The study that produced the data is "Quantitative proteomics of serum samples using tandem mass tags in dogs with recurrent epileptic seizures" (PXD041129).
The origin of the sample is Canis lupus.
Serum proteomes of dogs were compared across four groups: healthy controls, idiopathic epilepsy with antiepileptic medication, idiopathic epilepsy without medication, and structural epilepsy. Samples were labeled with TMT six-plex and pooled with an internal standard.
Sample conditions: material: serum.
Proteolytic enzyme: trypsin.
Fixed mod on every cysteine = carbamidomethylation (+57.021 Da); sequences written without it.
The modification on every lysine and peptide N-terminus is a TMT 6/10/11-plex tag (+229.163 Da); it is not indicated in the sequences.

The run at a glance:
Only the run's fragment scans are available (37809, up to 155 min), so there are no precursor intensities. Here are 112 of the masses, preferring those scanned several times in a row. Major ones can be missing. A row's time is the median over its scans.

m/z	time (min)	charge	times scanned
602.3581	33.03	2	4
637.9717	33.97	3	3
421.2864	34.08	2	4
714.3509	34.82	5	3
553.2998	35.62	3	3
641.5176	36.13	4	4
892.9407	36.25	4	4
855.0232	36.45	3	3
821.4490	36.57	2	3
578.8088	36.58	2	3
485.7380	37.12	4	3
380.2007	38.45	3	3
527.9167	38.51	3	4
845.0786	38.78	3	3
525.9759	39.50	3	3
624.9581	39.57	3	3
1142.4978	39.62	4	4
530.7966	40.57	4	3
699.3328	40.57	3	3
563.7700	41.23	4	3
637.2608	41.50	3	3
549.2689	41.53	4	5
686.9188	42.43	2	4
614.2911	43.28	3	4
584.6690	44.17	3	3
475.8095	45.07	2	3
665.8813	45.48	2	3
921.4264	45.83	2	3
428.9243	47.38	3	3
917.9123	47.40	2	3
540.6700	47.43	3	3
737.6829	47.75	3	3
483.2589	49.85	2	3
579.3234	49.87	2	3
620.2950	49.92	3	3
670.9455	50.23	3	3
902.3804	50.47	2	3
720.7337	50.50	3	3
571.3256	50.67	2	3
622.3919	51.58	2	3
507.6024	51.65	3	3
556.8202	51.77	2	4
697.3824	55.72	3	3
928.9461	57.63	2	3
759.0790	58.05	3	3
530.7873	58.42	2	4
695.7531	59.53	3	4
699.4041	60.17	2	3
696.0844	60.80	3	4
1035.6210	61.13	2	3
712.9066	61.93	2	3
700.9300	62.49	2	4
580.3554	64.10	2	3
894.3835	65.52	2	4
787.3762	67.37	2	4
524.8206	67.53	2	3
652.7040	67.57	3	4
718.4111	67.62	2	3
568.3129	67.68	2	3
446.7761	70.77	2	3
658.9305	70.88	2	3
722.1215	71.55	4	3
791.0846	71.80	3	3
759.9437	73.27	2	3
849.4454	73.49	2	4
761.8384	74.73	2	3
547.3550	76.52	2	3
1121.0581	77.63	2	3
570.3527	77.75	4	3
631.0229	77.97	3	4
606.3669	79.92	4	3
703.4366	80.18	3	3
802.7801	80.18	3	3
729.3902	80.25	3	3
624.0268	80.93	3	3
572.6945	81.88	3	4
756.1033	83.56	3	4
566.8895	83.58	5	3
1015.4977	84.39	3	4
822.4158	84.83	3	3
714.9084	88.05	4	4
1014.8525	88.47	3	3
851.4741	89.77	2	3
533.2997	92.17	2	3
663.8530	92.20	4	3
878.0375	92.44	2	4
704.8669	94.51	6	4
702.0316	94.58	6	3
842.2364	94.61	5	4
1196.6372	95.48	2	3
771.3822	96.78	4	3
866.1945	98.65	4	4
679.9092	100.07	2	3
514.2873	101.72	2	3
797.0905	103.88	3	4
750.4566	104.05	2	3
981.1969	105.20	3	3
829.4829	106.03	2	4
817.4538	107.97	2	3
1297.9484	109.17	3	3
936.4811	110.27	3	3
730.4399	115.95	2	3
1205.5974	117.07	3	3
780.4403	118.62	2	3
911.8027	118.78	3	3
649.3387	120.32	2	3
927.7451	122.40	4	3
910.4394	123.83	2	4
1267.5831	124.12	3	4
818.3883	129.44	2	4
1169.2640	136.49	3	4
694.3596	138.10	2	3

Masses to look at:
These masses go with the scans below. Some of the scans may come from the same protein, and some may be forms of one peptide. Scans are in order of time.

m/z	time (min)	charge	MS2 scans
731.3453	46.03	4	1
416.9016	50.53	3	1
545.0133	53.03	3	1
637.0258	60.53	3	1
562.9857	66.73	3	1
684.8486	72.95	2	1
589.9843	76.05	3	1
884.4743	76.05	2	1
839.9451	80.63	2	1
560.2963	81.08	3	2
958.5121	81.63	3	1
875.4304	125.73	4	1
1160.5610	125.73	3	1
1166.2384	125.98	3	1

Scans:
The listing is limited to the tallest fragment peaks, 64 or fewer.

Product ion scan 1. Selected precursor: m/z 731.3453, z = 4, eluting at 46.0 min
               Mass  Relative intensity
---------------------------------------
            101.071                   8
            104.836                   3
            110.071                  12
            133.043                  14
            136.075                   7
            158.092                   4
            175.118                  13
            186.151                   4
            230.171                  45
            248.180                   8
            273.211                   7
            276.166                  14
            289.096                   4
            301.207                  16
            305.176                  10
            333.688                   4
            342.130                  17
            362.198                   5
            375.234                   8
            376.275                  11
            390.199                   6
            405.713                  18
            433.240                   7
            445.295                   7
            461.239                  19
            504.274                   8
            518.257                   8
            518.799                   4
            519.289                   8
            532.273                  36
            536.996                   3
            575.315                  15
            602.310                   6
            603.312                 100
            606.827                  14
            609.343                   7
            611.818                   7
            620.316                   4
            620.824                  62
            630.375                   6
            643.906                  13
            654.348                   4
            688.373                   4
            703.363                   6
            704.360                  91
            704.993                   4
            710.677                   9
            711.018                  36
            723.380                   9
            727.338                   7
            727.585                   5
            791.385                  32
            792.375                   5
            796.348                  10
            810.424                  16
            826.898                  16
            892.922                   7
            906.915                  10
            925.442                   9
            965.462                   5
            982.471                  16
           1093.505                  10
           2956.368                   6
Best candidate: CAGYDSKPEDACQGDSGGPHVTR (99%)
Source protein: Coagulation factor X (F10, A0A8C0S477)
Marked peaks:
101.071  Q immonium
110.071  H immonium
133.043  C(cam) immonium
136.075  Y immonium
158.092  y_1-NH3
175.118  y_1
230.171  cleaved tag
276.166  y_2
305.176  y_5 2+
333.688  y_6 2+
342.130  internal PED
362.198  y_7 2+
375.234  y_3
390.199  b_1
405.713  y_8 2+
433.240  a_2
461.239  b_2
518.257  b_3
609.343  y_5
611.818  b_7-H2O 2+
620.824  b_7 2+
723.380  y_7
791.385  b_10 2+
796.348  b_5
810.424  y_8
826.898  b_11 2+
906.915  b_12 2+
925.442  y_9
982.471  y_10
1093.505  y_11-NH3

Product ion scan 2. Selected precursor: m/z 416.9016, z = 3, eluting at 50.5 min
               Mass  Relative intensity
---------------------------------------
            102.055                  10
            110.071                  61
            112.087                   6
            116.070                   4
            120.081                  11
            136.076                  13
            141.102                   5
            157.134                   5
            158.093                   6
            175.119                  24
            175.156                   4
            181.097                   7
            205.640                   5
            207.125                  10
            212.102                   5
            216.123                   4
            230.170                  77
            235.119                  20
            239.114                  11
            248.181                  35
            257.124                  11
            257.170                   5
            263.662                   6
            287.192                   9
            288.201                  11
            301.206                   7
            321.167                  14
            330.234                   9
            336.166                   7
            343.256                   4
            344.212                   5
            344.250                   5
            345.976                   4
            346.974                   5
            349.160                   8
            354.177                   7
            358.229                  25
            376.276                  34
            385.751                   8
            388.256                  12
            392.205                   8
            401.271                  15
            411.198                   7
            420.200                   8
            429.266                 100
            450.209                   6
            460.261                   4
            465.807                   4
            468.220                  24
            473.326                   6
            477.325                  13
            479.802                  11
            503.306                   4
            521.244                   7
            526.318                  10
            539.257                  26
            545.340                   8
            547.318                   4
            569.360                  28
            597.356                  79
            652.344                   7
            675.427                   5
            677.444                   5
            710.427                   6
Best candidate: GAAPALAGGPHT (99%)
Source protein: Coagulation factor X (F10, A0A8C0S477)
Marked peaks:
102.055  y_1-H2O
110.071  H immonium
207.125  internal PH-CO
212.102  internal GGP
230.170  cleaved tag
235.119  internal PH
239.114  y_2-H2O
257.124  y_2
287.192  b_1
330.234  a_2
336.166  y_3-H2O
349.160  internal GGPH
354.177  y_3
358.229  b_2
401.271  a_3
411.198  y_4
429.266  b_3
450.209  y_5-H2O
468.220  y_5
521.244  y_6-H2O
526.318  b_4
539.257  y_6
569.360  a_5
597.356  b_5
652.344  y_7

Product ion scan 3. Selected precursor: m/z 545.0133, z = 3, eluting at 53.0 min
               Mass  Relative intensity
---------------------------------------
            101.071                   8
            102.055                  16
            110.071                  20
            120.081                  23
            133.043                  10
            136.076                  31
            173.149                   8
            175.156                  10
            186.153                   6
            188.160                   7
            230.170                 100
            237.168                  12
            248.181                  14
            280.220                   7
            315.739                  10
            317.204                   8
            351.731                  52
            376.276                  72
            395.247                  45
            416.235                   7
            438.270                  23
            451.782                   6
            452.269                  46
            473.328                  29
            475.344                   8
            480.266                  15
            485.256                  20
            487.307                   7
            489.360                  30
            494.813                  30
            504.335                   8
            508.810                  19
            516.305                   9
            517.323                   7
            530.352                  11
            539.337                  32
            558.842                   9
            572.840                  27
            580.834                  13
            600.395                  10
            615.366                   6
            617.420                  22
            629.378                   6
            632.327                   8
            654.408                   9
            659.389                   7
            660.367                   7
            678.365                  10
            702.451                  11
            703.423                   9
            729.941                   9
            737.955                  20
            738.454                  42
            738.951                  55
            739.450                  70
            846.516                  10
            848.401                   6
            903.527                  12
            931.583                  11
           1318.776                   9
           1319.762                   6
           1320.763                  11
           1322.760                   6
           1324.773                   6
Best candidate: KDSNIQLK (99%)
Source protein: Transferrin-like domain-containing protein (LOC477072, A0A8I3QAD7)
Marked peaks:
101.071  Q immonium
230.170  cleaved tag
351.731  b_2 2+
376.276  y_1
395.247  b_3 2+
452.269  b_4 2+
489.360  y_2
508.810  b_5 2+
539.337  precursor-NH3 3+
572.840  b_6 2+
600.395  y_3-NH3
617.420  y_3
629.378  b_7 2+
702.451  b_2
903.527  b_4
931.583  y_6

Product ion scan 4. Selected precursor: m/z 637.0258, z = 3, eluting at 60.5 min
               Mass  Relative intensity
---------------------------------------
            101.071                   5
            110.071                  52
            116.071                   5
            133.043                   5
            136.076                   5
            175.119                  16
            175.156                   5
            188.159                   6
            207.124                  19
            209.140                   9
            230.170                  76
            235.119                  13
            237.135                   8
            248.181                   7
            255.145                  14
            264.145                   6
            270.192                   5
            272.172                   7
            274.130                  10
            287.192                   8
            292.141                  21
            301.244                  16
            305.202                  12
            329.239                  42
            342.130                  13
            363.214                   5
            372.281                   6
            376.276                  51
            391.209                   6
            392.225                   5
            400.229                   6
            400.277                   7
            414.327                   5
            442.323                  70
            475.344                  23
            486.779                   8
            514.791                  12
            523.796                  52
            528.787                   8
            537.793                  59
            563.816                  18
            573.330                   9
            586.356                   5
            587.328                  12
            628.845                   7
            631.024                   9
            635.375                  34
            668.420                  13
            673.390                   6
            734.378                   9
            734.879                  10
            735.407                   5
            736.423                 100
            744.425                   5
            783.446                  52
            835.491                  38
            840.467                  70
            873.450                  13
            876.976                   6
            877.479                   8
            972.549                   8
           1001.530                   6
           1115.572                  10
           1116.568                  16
Best candidate: VLPEDGPHVTCVK (99%)
Source protein: Transferrin-like domain-containing protein (LOC477072, A0A8I3QAD7)
Marked peaks:
110.071  H immonium
133.043  C(cam) immonium
207.124  internal PH-CO
209.140  internal HV-CO
230.170  cleaved tag
235.119  internal PH
237.135  internal HV
292.141  internal GPH
301.244  a_1
329.239  b_1
342.130  internal PED
376.276  y_1
391.209  internal GPHV
414.327  a_2
442.323  b_2
475.344  y_2
486.779  y_6 2+
528.787  b_8-H2O 2+
537.793  b_8 2+
563.816  y_8 2+
587.328  b_9 2+
628.845  b_10-H2O 2+
631.024  precursor-H2O 3+
635.375  y_3
668.420  b_4
734.378  y_11 2+
734.879  y_11 2+ 13C
736.423  y_4
783.446  b_5
835.491  y_5
840.467  b_6
972.549  y_6

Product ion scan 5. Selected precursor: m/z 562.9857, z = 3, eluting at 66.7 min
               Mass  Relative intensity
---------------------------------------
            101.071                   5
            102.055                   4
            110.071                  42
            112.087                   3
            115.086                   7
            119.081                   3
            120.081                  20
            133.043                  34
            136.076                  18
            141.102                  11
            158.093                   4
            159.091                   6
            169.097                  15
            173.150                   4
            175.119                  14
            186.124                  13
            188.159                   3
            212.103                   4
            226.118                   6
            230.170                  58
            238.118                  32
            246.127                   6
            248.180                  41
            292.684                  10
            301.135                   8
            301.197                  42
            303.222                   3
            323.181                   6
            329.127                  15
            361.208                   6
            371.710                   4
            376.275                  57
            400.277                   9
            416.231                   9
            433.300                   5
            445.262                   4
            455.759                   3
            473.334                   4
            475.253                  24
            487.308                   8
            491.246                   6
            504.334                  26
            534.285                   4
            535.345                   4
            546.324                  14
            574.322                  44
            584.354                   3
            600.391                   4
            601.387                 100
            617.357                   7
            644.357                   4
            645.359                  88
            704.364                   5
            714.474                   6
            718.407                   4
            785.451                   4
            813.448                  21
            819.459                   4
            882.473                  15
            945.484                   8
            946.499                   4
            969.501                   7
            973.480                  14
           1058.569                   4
Best candidate: MNVAPACLPQK (99%)
Source protein: Coagulation factor X (F10, A0A8C0S477)
Marked peaks:
101.071  Q immonium
133.043  C(cam) immonium
141.102  internal AP-CO
169.097  internal AP
226.118  internal PQ
230.170  cleaved tag
292.684  y_3-NH3 2+
301.197  y_3 2+
329.127  internal PAC
361.208  b_1
376.275  y_1
475.253  b_2
487.308  y_2-NH3
504.334  y_2
546.324  a_3
574.322  b_3
584.354  y_3-NH3
601.387  y_3
645.359  b_4
714.474  y_4
785.451  a_6
813.448  b_6
945.484  a_7
973.480  b_7

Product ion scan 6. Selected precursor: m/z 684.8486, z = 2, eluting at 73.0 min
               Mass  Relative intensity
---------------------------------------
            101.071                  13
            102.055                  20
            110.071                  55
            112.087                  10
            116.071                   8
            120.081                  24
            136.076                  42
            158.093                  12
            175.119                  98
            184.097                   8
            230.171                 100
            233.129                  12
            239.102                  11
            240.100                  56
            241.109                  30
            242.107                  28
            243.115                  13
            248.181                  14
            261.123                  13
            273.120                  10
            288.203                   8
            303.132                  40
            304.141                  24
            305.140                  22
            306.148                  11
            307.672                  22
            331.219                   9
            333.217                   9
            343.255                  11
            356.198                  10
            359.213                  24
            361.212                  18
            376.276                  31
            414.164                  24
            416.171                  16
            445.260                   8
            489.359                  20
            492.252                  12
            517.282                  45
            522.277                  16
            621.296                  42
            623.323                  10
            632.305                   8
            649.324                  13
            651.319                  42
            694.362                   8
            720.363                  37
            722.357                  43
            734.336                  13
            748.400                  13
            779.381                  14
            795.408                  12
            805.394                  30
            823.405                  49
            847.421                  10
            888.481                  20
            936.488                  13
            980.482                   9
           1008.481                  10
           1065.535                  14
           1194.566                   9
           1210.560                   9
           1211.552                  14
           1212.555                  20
Best candidate: MMEVPYVDR (99%)
Source protein: Coagulation factor X (F10, A0A8C0S477)
Marked peaks:
102.055  E immonium
112.087  R-NH3 immonium
136.076  Y immonium
158.093  y_1-NH3
175.119  y_1
230.171  cleaved tag
273.120  y_2-NH3
333.217  a_1
361.212  b_1
492.252  b_2
621.296  b_3
632.305  y_5-NH3
649.324  y_5
720.363  b_4
748.400  y_6
980.482  b_6
1008.481  y_8
1194.566  b_8

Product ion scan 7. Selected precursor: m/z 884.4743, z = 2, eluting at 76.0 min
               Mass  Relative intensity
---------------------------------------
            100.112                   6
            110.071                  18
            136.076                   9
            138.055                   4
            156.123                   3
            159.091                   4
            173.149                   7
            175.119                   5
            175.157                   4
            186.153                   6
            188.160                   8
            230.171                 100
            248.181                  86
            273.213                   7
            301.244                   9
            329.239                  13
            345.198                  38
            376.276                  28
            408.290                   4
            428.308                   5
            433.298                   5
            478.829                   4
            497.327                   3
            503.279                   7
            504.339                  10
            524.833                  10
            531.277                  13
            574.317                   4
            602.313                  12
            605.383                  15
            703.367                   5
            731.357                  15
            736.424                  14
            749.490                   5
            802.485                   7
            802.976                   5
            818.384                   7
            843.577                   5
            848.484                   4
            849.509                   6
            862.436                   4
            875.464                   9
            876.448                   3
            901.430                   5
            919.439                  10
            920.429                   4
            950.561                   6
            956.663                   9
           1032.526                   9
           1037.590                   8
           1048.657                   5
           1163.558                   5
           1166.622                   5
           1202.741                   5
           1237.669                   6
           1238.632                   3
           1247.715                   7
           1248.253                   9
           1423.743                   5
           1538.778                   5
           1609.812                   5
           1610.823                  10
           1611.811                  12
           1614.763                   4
Best candidate: DWAESTLMTQK (99%)
Source protein: Coagulation factor X (F10, A0A8C0S477)
Marked peaks:
159.091  W immonium
230.171  cleaved tag
345.198  b_1
376.276  y_1
503.279  a_2
504.339  y_2
531.277  b_2
574.317  a_3
602.313  b_3
605.383  y_3
703.367  y_10-H2O 2+
731.357  b_4
736.424  y_4
818.384  b_5
849.509  y_5
875.464  precursor-H2O 2+
901.430  b_6-H2O
919.439  b_6
950.561  y_6
1032.526  b_7
1037.590  y_7
1163.558  b_8
1166.622  y_8
1237.669  y_9
1423.743  y_10

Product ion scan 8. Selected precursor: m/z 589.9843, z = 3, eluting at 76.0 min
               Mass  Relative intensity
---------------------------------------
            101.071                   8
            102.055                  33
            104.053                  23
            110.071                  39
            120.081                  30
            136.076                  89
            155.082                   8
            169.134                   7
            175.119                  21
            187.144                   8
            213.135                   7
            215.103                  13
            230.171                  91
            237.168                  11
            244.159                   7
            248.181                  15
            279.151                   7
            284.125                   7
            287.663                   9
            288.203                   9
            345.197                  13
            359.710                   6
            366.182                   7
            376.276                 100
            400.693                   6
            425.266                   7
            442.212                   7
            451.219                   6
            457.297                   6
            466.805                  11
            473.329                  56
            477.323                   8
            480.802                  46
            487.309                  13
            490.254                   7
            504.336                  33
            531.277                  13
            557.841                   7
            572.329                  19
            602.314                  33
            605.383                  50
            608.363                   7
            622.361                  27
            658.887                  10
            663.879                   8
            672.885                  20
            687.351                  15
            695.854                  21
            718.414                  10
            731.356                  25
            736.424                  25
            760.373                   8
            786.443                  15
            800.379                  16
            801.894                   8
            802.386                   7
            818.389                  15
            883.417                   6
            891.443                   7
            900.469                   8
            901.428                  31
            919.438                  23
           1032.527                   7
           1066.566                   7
The same neutral mass as scan 7, at another charge and at about the same time. Shared peaks include scan 7's b_4, b_5, b_6, b_7, y_1, y_2, y_3 and y_4.
Best candidate: DWAESTLMTQK (99%)
Source protein: Coagulation factor X (F10, A0A8C0S477)
Marked peaks:
101.071  Q immonium
102.055  E immonium
104.053  M immonium
230.171  cleaved tag
244.159  y_2-NH3 2+
345.197  b_1
359.710  y_4-H2O 2+
376.276  y_1
487.309  y_2-NH3
504.336  y_2
531.277  b_2
602.314  b_3
605.383  y_3
718.414  y_4-H2O
731.356  b_4
736.424  y_4
800.379  b_5-H2O
818.389  b_5
891.443  a_6
901.428  b_6-H2O
919.438  b_6
1032.527  b_7

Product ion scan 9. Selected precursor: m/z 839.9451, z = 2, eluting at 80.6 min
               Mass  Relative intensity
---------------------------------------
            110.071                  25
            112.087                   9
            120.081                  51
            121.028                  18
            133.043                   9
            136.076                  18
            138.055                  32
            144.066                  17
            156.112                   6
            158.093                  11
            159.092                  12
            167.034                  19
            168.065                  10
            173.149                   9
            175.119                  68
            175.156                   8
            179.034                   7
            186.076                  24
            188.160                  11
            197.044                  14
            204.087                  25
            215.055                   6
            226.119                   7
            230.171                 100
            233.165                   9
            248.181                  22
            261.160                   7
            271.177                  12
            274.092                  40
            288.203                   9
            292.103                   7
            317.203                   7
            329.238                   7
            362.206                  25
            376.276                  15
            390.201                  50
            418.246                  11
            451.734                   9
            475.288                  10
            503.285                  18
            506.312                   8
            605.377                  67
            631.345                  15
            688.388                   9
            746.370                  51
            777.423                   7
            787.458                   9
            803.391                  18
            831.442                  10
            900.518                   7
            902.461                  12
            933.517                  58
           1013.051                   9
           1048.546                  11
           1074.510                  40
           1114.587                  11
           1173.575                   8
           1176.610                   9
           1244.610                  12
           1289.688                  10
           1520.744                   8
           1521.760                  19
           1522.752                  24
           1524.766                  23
Best candidate: CLQDGVGDVAFLR (99%)
Source protein: Transferrin-like domain-containing protein (LOC477072, A0A8I3QAD7)
Marked peaks:
112.087  R-NH3 immonium
120.081  F immonium
133.043  C(cam) immonium
158.093  y_1-NH3
175.119  y_1
230.171  cleaved tag
233.165  internal FL-CO
261.160  internal FL
271.177  y_2-NH3
288.203  y_2
362.206  a_1
390.201  b_1
418.246  y_3-NH3
475.288  a_2
503.285  b_2
506.312  y_4
605.377  y_5
631.345  b_3
746.370  b_4
777.423  y_7
803.391  b_5
902.461  b_6
933.517  y_9
1048.546  y_10
1074.510  b_8
1173.575  b_9
1176.610  y_11
1244.610  b_10
1289.688  y_12

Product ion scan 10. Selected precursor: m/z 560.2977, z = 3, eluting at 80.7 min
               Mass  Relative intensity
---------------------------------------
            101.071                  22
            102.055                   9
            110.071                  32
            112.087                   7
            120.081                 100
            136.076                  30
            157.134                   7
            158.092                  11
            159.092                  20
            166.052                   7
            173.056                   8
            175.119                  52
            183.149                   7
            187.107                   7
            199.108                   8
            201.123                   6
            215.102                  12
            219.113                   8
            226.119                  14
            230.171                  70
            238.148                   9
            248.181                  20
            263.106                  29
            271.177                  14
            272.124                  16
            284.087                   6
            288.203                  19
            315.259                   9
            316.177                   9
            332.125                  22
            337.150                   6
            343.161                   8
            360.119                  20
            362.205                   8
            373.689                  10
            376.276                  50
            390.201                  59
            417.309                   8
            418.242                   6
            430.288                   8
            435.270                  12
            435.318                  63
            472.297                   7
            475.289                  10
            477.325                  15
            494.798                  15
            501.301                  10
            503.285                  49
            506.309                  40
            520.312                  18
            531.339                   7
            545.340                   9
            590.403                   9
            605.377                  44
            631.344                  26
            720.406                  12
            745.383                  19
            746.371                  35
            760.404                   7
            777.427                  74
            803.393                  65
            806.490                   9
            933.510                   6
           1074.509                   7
The same neutral mass as scan 9, at another charge and at about the same time. Recurring here: scan 9's b_5, b_8, y_1, y_2, y_4, y_5, y_7 and y_9.
Best candidate: CLQDGVGDVAFLR (99%)
Source protein: Transferrin-like domain-containing protein (LOC477072, A0A8I3QAD7)
Marked peaks:
101.071  Q immonium
112.087  R-NH3 immonium
120.081  F immonium
158.092  y_1-NH3
173.056  internal DG
175.119  y_1
187.107  internal DV-CO
215.102  internal DV
219.113  internal AF
230.171  cleaved tag
271.177  y_2-NH3
272.124  internal DGV
288.203  y_2
343.161  internal GDVA
362.205  a_1
390.201  b_1
418.242  y_3-NH3
435.270  y_3
475.289  a_2
503.285  b_2
506.309  y_4
605.377  y_5
631.344  b_3
720.406  y_6
746.371  b_4
760.404  y_7-NH3
777.427  y_7
803.393  b_5
933.510  y_9
1074.509  b_8

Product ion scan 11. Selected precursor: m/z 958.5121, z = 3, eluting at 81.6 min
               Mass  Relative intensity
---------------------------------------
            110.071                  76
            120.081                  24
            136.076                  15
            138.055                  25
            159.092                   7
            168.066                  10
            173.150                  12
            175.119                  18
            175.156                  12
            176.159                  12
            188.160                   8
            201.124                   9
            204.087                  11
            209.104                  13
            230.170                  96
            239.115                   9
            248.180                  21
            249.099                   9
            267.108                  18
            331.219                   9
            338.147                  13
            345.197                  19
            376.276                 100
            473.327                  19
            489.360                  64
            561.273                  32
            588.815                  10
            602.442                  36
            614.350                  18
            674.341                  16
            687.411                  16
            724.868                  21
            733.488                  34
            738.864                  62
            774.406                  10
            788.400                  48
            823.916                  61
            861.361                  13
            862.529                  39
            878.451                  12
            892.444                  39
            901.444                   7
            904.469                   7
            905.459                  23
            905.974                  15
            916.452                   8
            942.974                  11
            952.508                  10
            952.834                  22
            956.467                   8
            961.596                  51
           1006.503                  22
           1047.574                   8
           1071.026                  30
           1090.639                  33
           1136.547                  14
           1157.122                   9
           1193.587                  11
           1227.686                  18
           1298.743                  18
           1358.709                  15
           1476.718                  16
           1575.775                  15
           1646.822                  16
Best candidate: DTDKEEGNEVAHEVEMIIK (99%)
Source protein: Coagulation factor X (F10, A0A8C0S477)
Marked peaks:
110.071  H immonium
209.104  internal AH
230.170  cleaved tag
239.115  internal HE-CO
249.099  internal HE-H2O
267.108  internal HE
338.147  internal AHE
345.197  b_1
376.276  y_1
489.360  y_2
561.273  b_3
588.815  b_6 2+
602.442  y_3
614.350  y_8 2+
674.341  b_8 2+
733.488  y_4
738.864  b_9 2+
788.400  b_10 2+
823.916  b_11 2+
862.529  y_5
892.444  b_12 2+
905.459  y_14-NH3 2+
952.508  precursor-H2O 3+
952.834  precursor-NH3 3+
961.596  y_6
1006.503  b_14 2+
1047.574  b_5
1071.026  b_15 2+
1090.639  y_7
1136.547  b_16 2+
1157.122  y_16 2+
1227.686  y_8
1298.743  y_9
1476.718  b_9
1575.775  b_10
1646.822  b_11

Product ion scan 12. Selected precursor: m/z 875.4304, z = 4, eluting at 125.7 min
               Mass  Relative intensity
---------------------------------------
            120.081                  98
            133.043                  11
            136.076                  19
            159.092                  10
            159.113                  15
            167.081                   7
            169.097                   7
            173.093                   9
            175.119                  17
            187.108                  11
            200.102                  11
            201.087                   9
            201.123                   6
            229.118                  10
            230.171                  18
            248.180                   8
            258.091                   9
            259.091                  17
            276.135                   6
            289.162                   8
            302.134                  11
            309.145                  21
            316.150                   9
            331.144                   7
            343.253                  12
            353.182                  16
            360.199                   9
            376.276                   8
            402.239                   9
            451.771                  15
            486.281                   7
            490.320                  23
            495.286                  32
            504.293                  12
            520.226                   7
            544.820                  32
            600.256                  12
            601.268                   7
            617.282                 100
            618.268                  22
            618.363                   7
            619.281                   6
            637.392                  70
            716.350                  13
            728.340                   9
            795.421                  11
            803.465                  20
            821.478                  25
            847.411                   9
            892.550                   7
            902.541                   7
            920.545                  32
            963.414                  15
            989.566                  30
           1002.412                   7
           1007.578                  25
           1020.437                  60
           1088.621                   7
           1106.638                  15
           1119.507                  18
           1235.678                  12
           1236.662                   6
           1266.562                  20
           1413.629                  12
Best candidate: IFFPSVSVEEATAEM[Oxidation]AQFFVGSCVPCANR at M+3 (90%)
Source protein: Transferrin-like domain-containing protein (LOC477072, A0A8I3QAD7)
Marked peaks:
120.081  F immonium
133.043  C(cam) immonium
159.113  internal SV-CO
169.097  internal SV-H2O
173.093  internal AT
175.119  y_1
187.108  internal SV
200.102  internal AQ
201.087  internal EA
201.123  internal VE-CO
229.118  internal VE
230.171  cleaved tag
258.091  internal PC
259.091  internal EE
276.135  internal QF
289.162  y_2
302.134  internal EAT
309.145  y_5 2+
316.150  internal SVE
343.253  b_1
360.199  y_3
490.320  b_2
520.226  y_4
600.256  y_5-NH3
617.282  y_5
637.392  b_3
716.350  y_6
803.465  b_5-H2O
821.478  b_5
892.550  a_6
902.541  b_6-H2O
920.545  b_6
963.414  y_8
989.566  b_7-H2O
1007.578  b_7
1020.437  y_9
1088.621  b_8-H2O
1106.638  b_8
1119.507  y_10
1235.678  b_9
1266.562  y_11
1413.629  y_12

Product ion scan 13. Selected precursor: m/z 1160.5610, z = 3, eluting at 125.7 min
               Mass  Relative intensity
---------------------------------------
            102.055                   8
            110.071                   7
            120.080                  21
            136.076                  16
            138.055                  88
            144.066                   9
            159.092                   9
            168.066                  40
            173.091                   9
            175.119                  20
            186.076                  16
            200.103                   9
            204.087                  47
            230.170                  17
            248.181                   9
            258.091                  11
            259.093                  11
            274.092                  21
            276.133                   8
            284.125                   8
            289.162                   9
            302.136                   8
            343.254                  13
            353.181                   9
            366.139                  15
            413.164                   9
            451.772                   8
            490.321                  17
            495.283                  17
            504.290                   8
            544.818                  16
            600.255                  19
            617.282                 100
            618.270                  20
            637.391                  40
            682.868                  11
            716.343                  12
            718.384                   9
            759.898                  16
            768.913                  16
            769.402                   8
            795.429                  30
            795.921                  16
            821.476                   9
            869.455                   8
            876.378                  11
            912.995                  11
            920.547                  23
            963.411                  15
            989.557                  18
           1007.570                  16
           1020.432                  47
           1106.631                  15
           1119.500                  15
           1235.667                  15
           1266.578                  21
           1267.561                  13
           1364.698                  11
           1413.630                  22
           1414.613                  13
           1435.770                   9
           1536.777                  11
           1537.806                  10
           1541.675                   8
Best candidate: IFFPSVSVEEATAEMAQFFVGSCVPCANR (99%)
Source protein: Transferrin-like domain-containing protein (LOC477072, A0A8I3QAD7)
Marked peaks:
102.055  E immonium
120.080  F immonium
173.091  internal AT
175.119  y_1
200.103  internal AQ
230.170  cleaved tag
258.091  internal PC
259.093  internal EE
276.133  internal QF
284.125  internal EAT-H2O
289.162  y_2
302.136  internal EAT
343.254  b_1
490.321  b_2
600.255  y_5-NH3
617.282  y_5
637.391  b_3
716.343  y_6
821.476  b_5
876.378  y_7
920.547  b_6
963.411  y_8
989.557  b_7-H2O
1007.570  b_7
1020.432  y_9
1106.631  b_8
1119.500  y_10
1235.667  b_9
1266.578  y_11
1413.630  y_12
1435.770  b_11
1541.675  y_13

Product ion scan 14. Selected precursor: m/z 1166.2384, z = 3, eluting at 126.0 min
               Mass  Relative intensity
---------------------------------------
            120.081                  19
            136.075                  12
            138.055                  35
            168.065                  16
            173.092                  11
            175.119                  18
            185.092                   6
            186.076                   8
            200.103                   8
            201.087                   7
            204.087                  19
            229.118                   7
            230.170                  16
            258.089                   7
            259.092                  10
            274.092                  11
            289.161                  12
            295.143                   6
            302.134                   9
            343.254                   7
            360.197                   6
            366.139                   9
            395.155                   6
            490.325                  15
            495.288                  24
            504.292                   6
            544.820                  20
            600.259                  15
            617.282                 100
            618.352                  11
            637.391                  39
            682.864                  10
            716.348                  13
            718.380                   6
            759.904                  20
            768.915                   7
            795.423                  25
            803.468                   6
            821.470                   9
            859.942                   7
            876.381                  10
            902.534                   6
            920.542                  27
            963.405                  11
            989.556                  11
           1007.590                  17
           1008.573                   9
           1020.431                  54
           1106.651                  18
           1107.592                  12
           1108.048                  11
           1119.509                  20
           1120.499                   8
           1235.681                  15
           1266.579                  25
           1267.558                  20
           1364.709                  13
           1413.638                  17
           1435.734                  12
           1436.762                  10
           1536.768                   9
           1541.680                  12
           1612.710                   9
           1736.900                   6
Best candidate: IFFPSVSVEEATAEM[Oxidation]AQFFVGSCVPCANR at M+1 (90%)
Source protein: Transferrin-like domain-containing protein (LOC477072, A0A8I3QAD7)
Marked peaks:
120.081  F immonium
173.092  internal AT
175.119  y_1
185.092  internal PS
200.103  internal AQ
201.087  internal EA
229.118  internal VE
230.170  cleaved tag
258.089  internal PC
259.092  internal EE
289.161  y_2
295.143  internal FF
302.134  internal EAT
343.254  b_1
360.197  y_3
490.325  b_2
600.259  y_5-NH3
617.282  y_5
637.391  b_3
716.348  y_6
803.468  b_5-H2O
821.470  b_5
876.381  y_7
902.534  b_6-H2O
920.542  b_6
963.405  y_8
989.556  b_7-H2O
1007.590  b_7
1020.431  y_9
1106.651  b_8
1119.509  y_10
1235.681  b_9
1266.579  y_11
1364.709  b_10
1413.638  y_12
1541.680  y_13
1612.710  y_14
1736.900  b_14

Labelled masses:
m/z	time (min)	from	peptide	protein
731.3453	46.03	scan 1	CAGYDSKPEDACQGDSGGPHVTR	F10
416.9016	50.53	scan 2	GAAPALAGGPHT	F10
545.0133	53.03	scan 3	KDSNIQLK	Transferrin-like domain-containing protein (A0A8I3QAD7)
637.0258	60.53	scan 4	VLPEDGPHVTCVK	Transferrin-like domain-containing protein (A0A8I3QAD7)
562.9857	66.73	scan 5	MNVAPACLPQK	F10
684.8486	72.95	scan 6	MMEVPYVDR	F10
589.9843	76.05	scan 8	DWAESTLMTQK	F10
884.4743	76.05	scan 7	DWAESTLMTQK	F10
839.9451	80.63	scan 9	CLQDGVGDVAFLR	Transferrin-like domain-containing protein (A0A8I3QAD7)
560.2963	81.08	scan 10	CLQDGVGDVAFLR	Transferrin-like domain-containing protein (A0A8I3QAD7)
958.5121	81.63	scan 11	DTDKEEGNEVAHEVEMIIK	F10
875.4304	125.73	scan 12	IFFPSVSVEEATAEM[Oxidation]AQFFVGSCVPCANR at M+3	Transferrin-like domain-containing protein (A0A8I3QAD7)
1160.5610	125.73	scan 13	IFFPSVSVEEATAEMAQFFVGSCVPCANR	Transferrin-like domain-containing protein (A0A8I3QAD7)
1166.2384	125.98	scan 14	IFFPSVSVEEATAEM[Oxidation]AQFFVGSCVPCANR at M+1	Transferrin-like domain-containing protein (A0A8I3QAD7)

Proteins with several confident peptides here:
- Scans 1, 2, 5, 6, 7, 8 and 11: 6 peptides of Coagulation factor X (F10, A0A8C0S477). These scans cover residues 304-322, 348-369, 391-399, 416-438 and 482-493 of its 493 residues.
- Scans 3, 4, 9, 10, 12, 13 and 14: 4 peptides of Transferrin-like domain-containing protein (LOC477072, A0A8I3QAD7). These scans cover residues 49-61, 123-130, 154-182 and 217-229 of its 700 residues.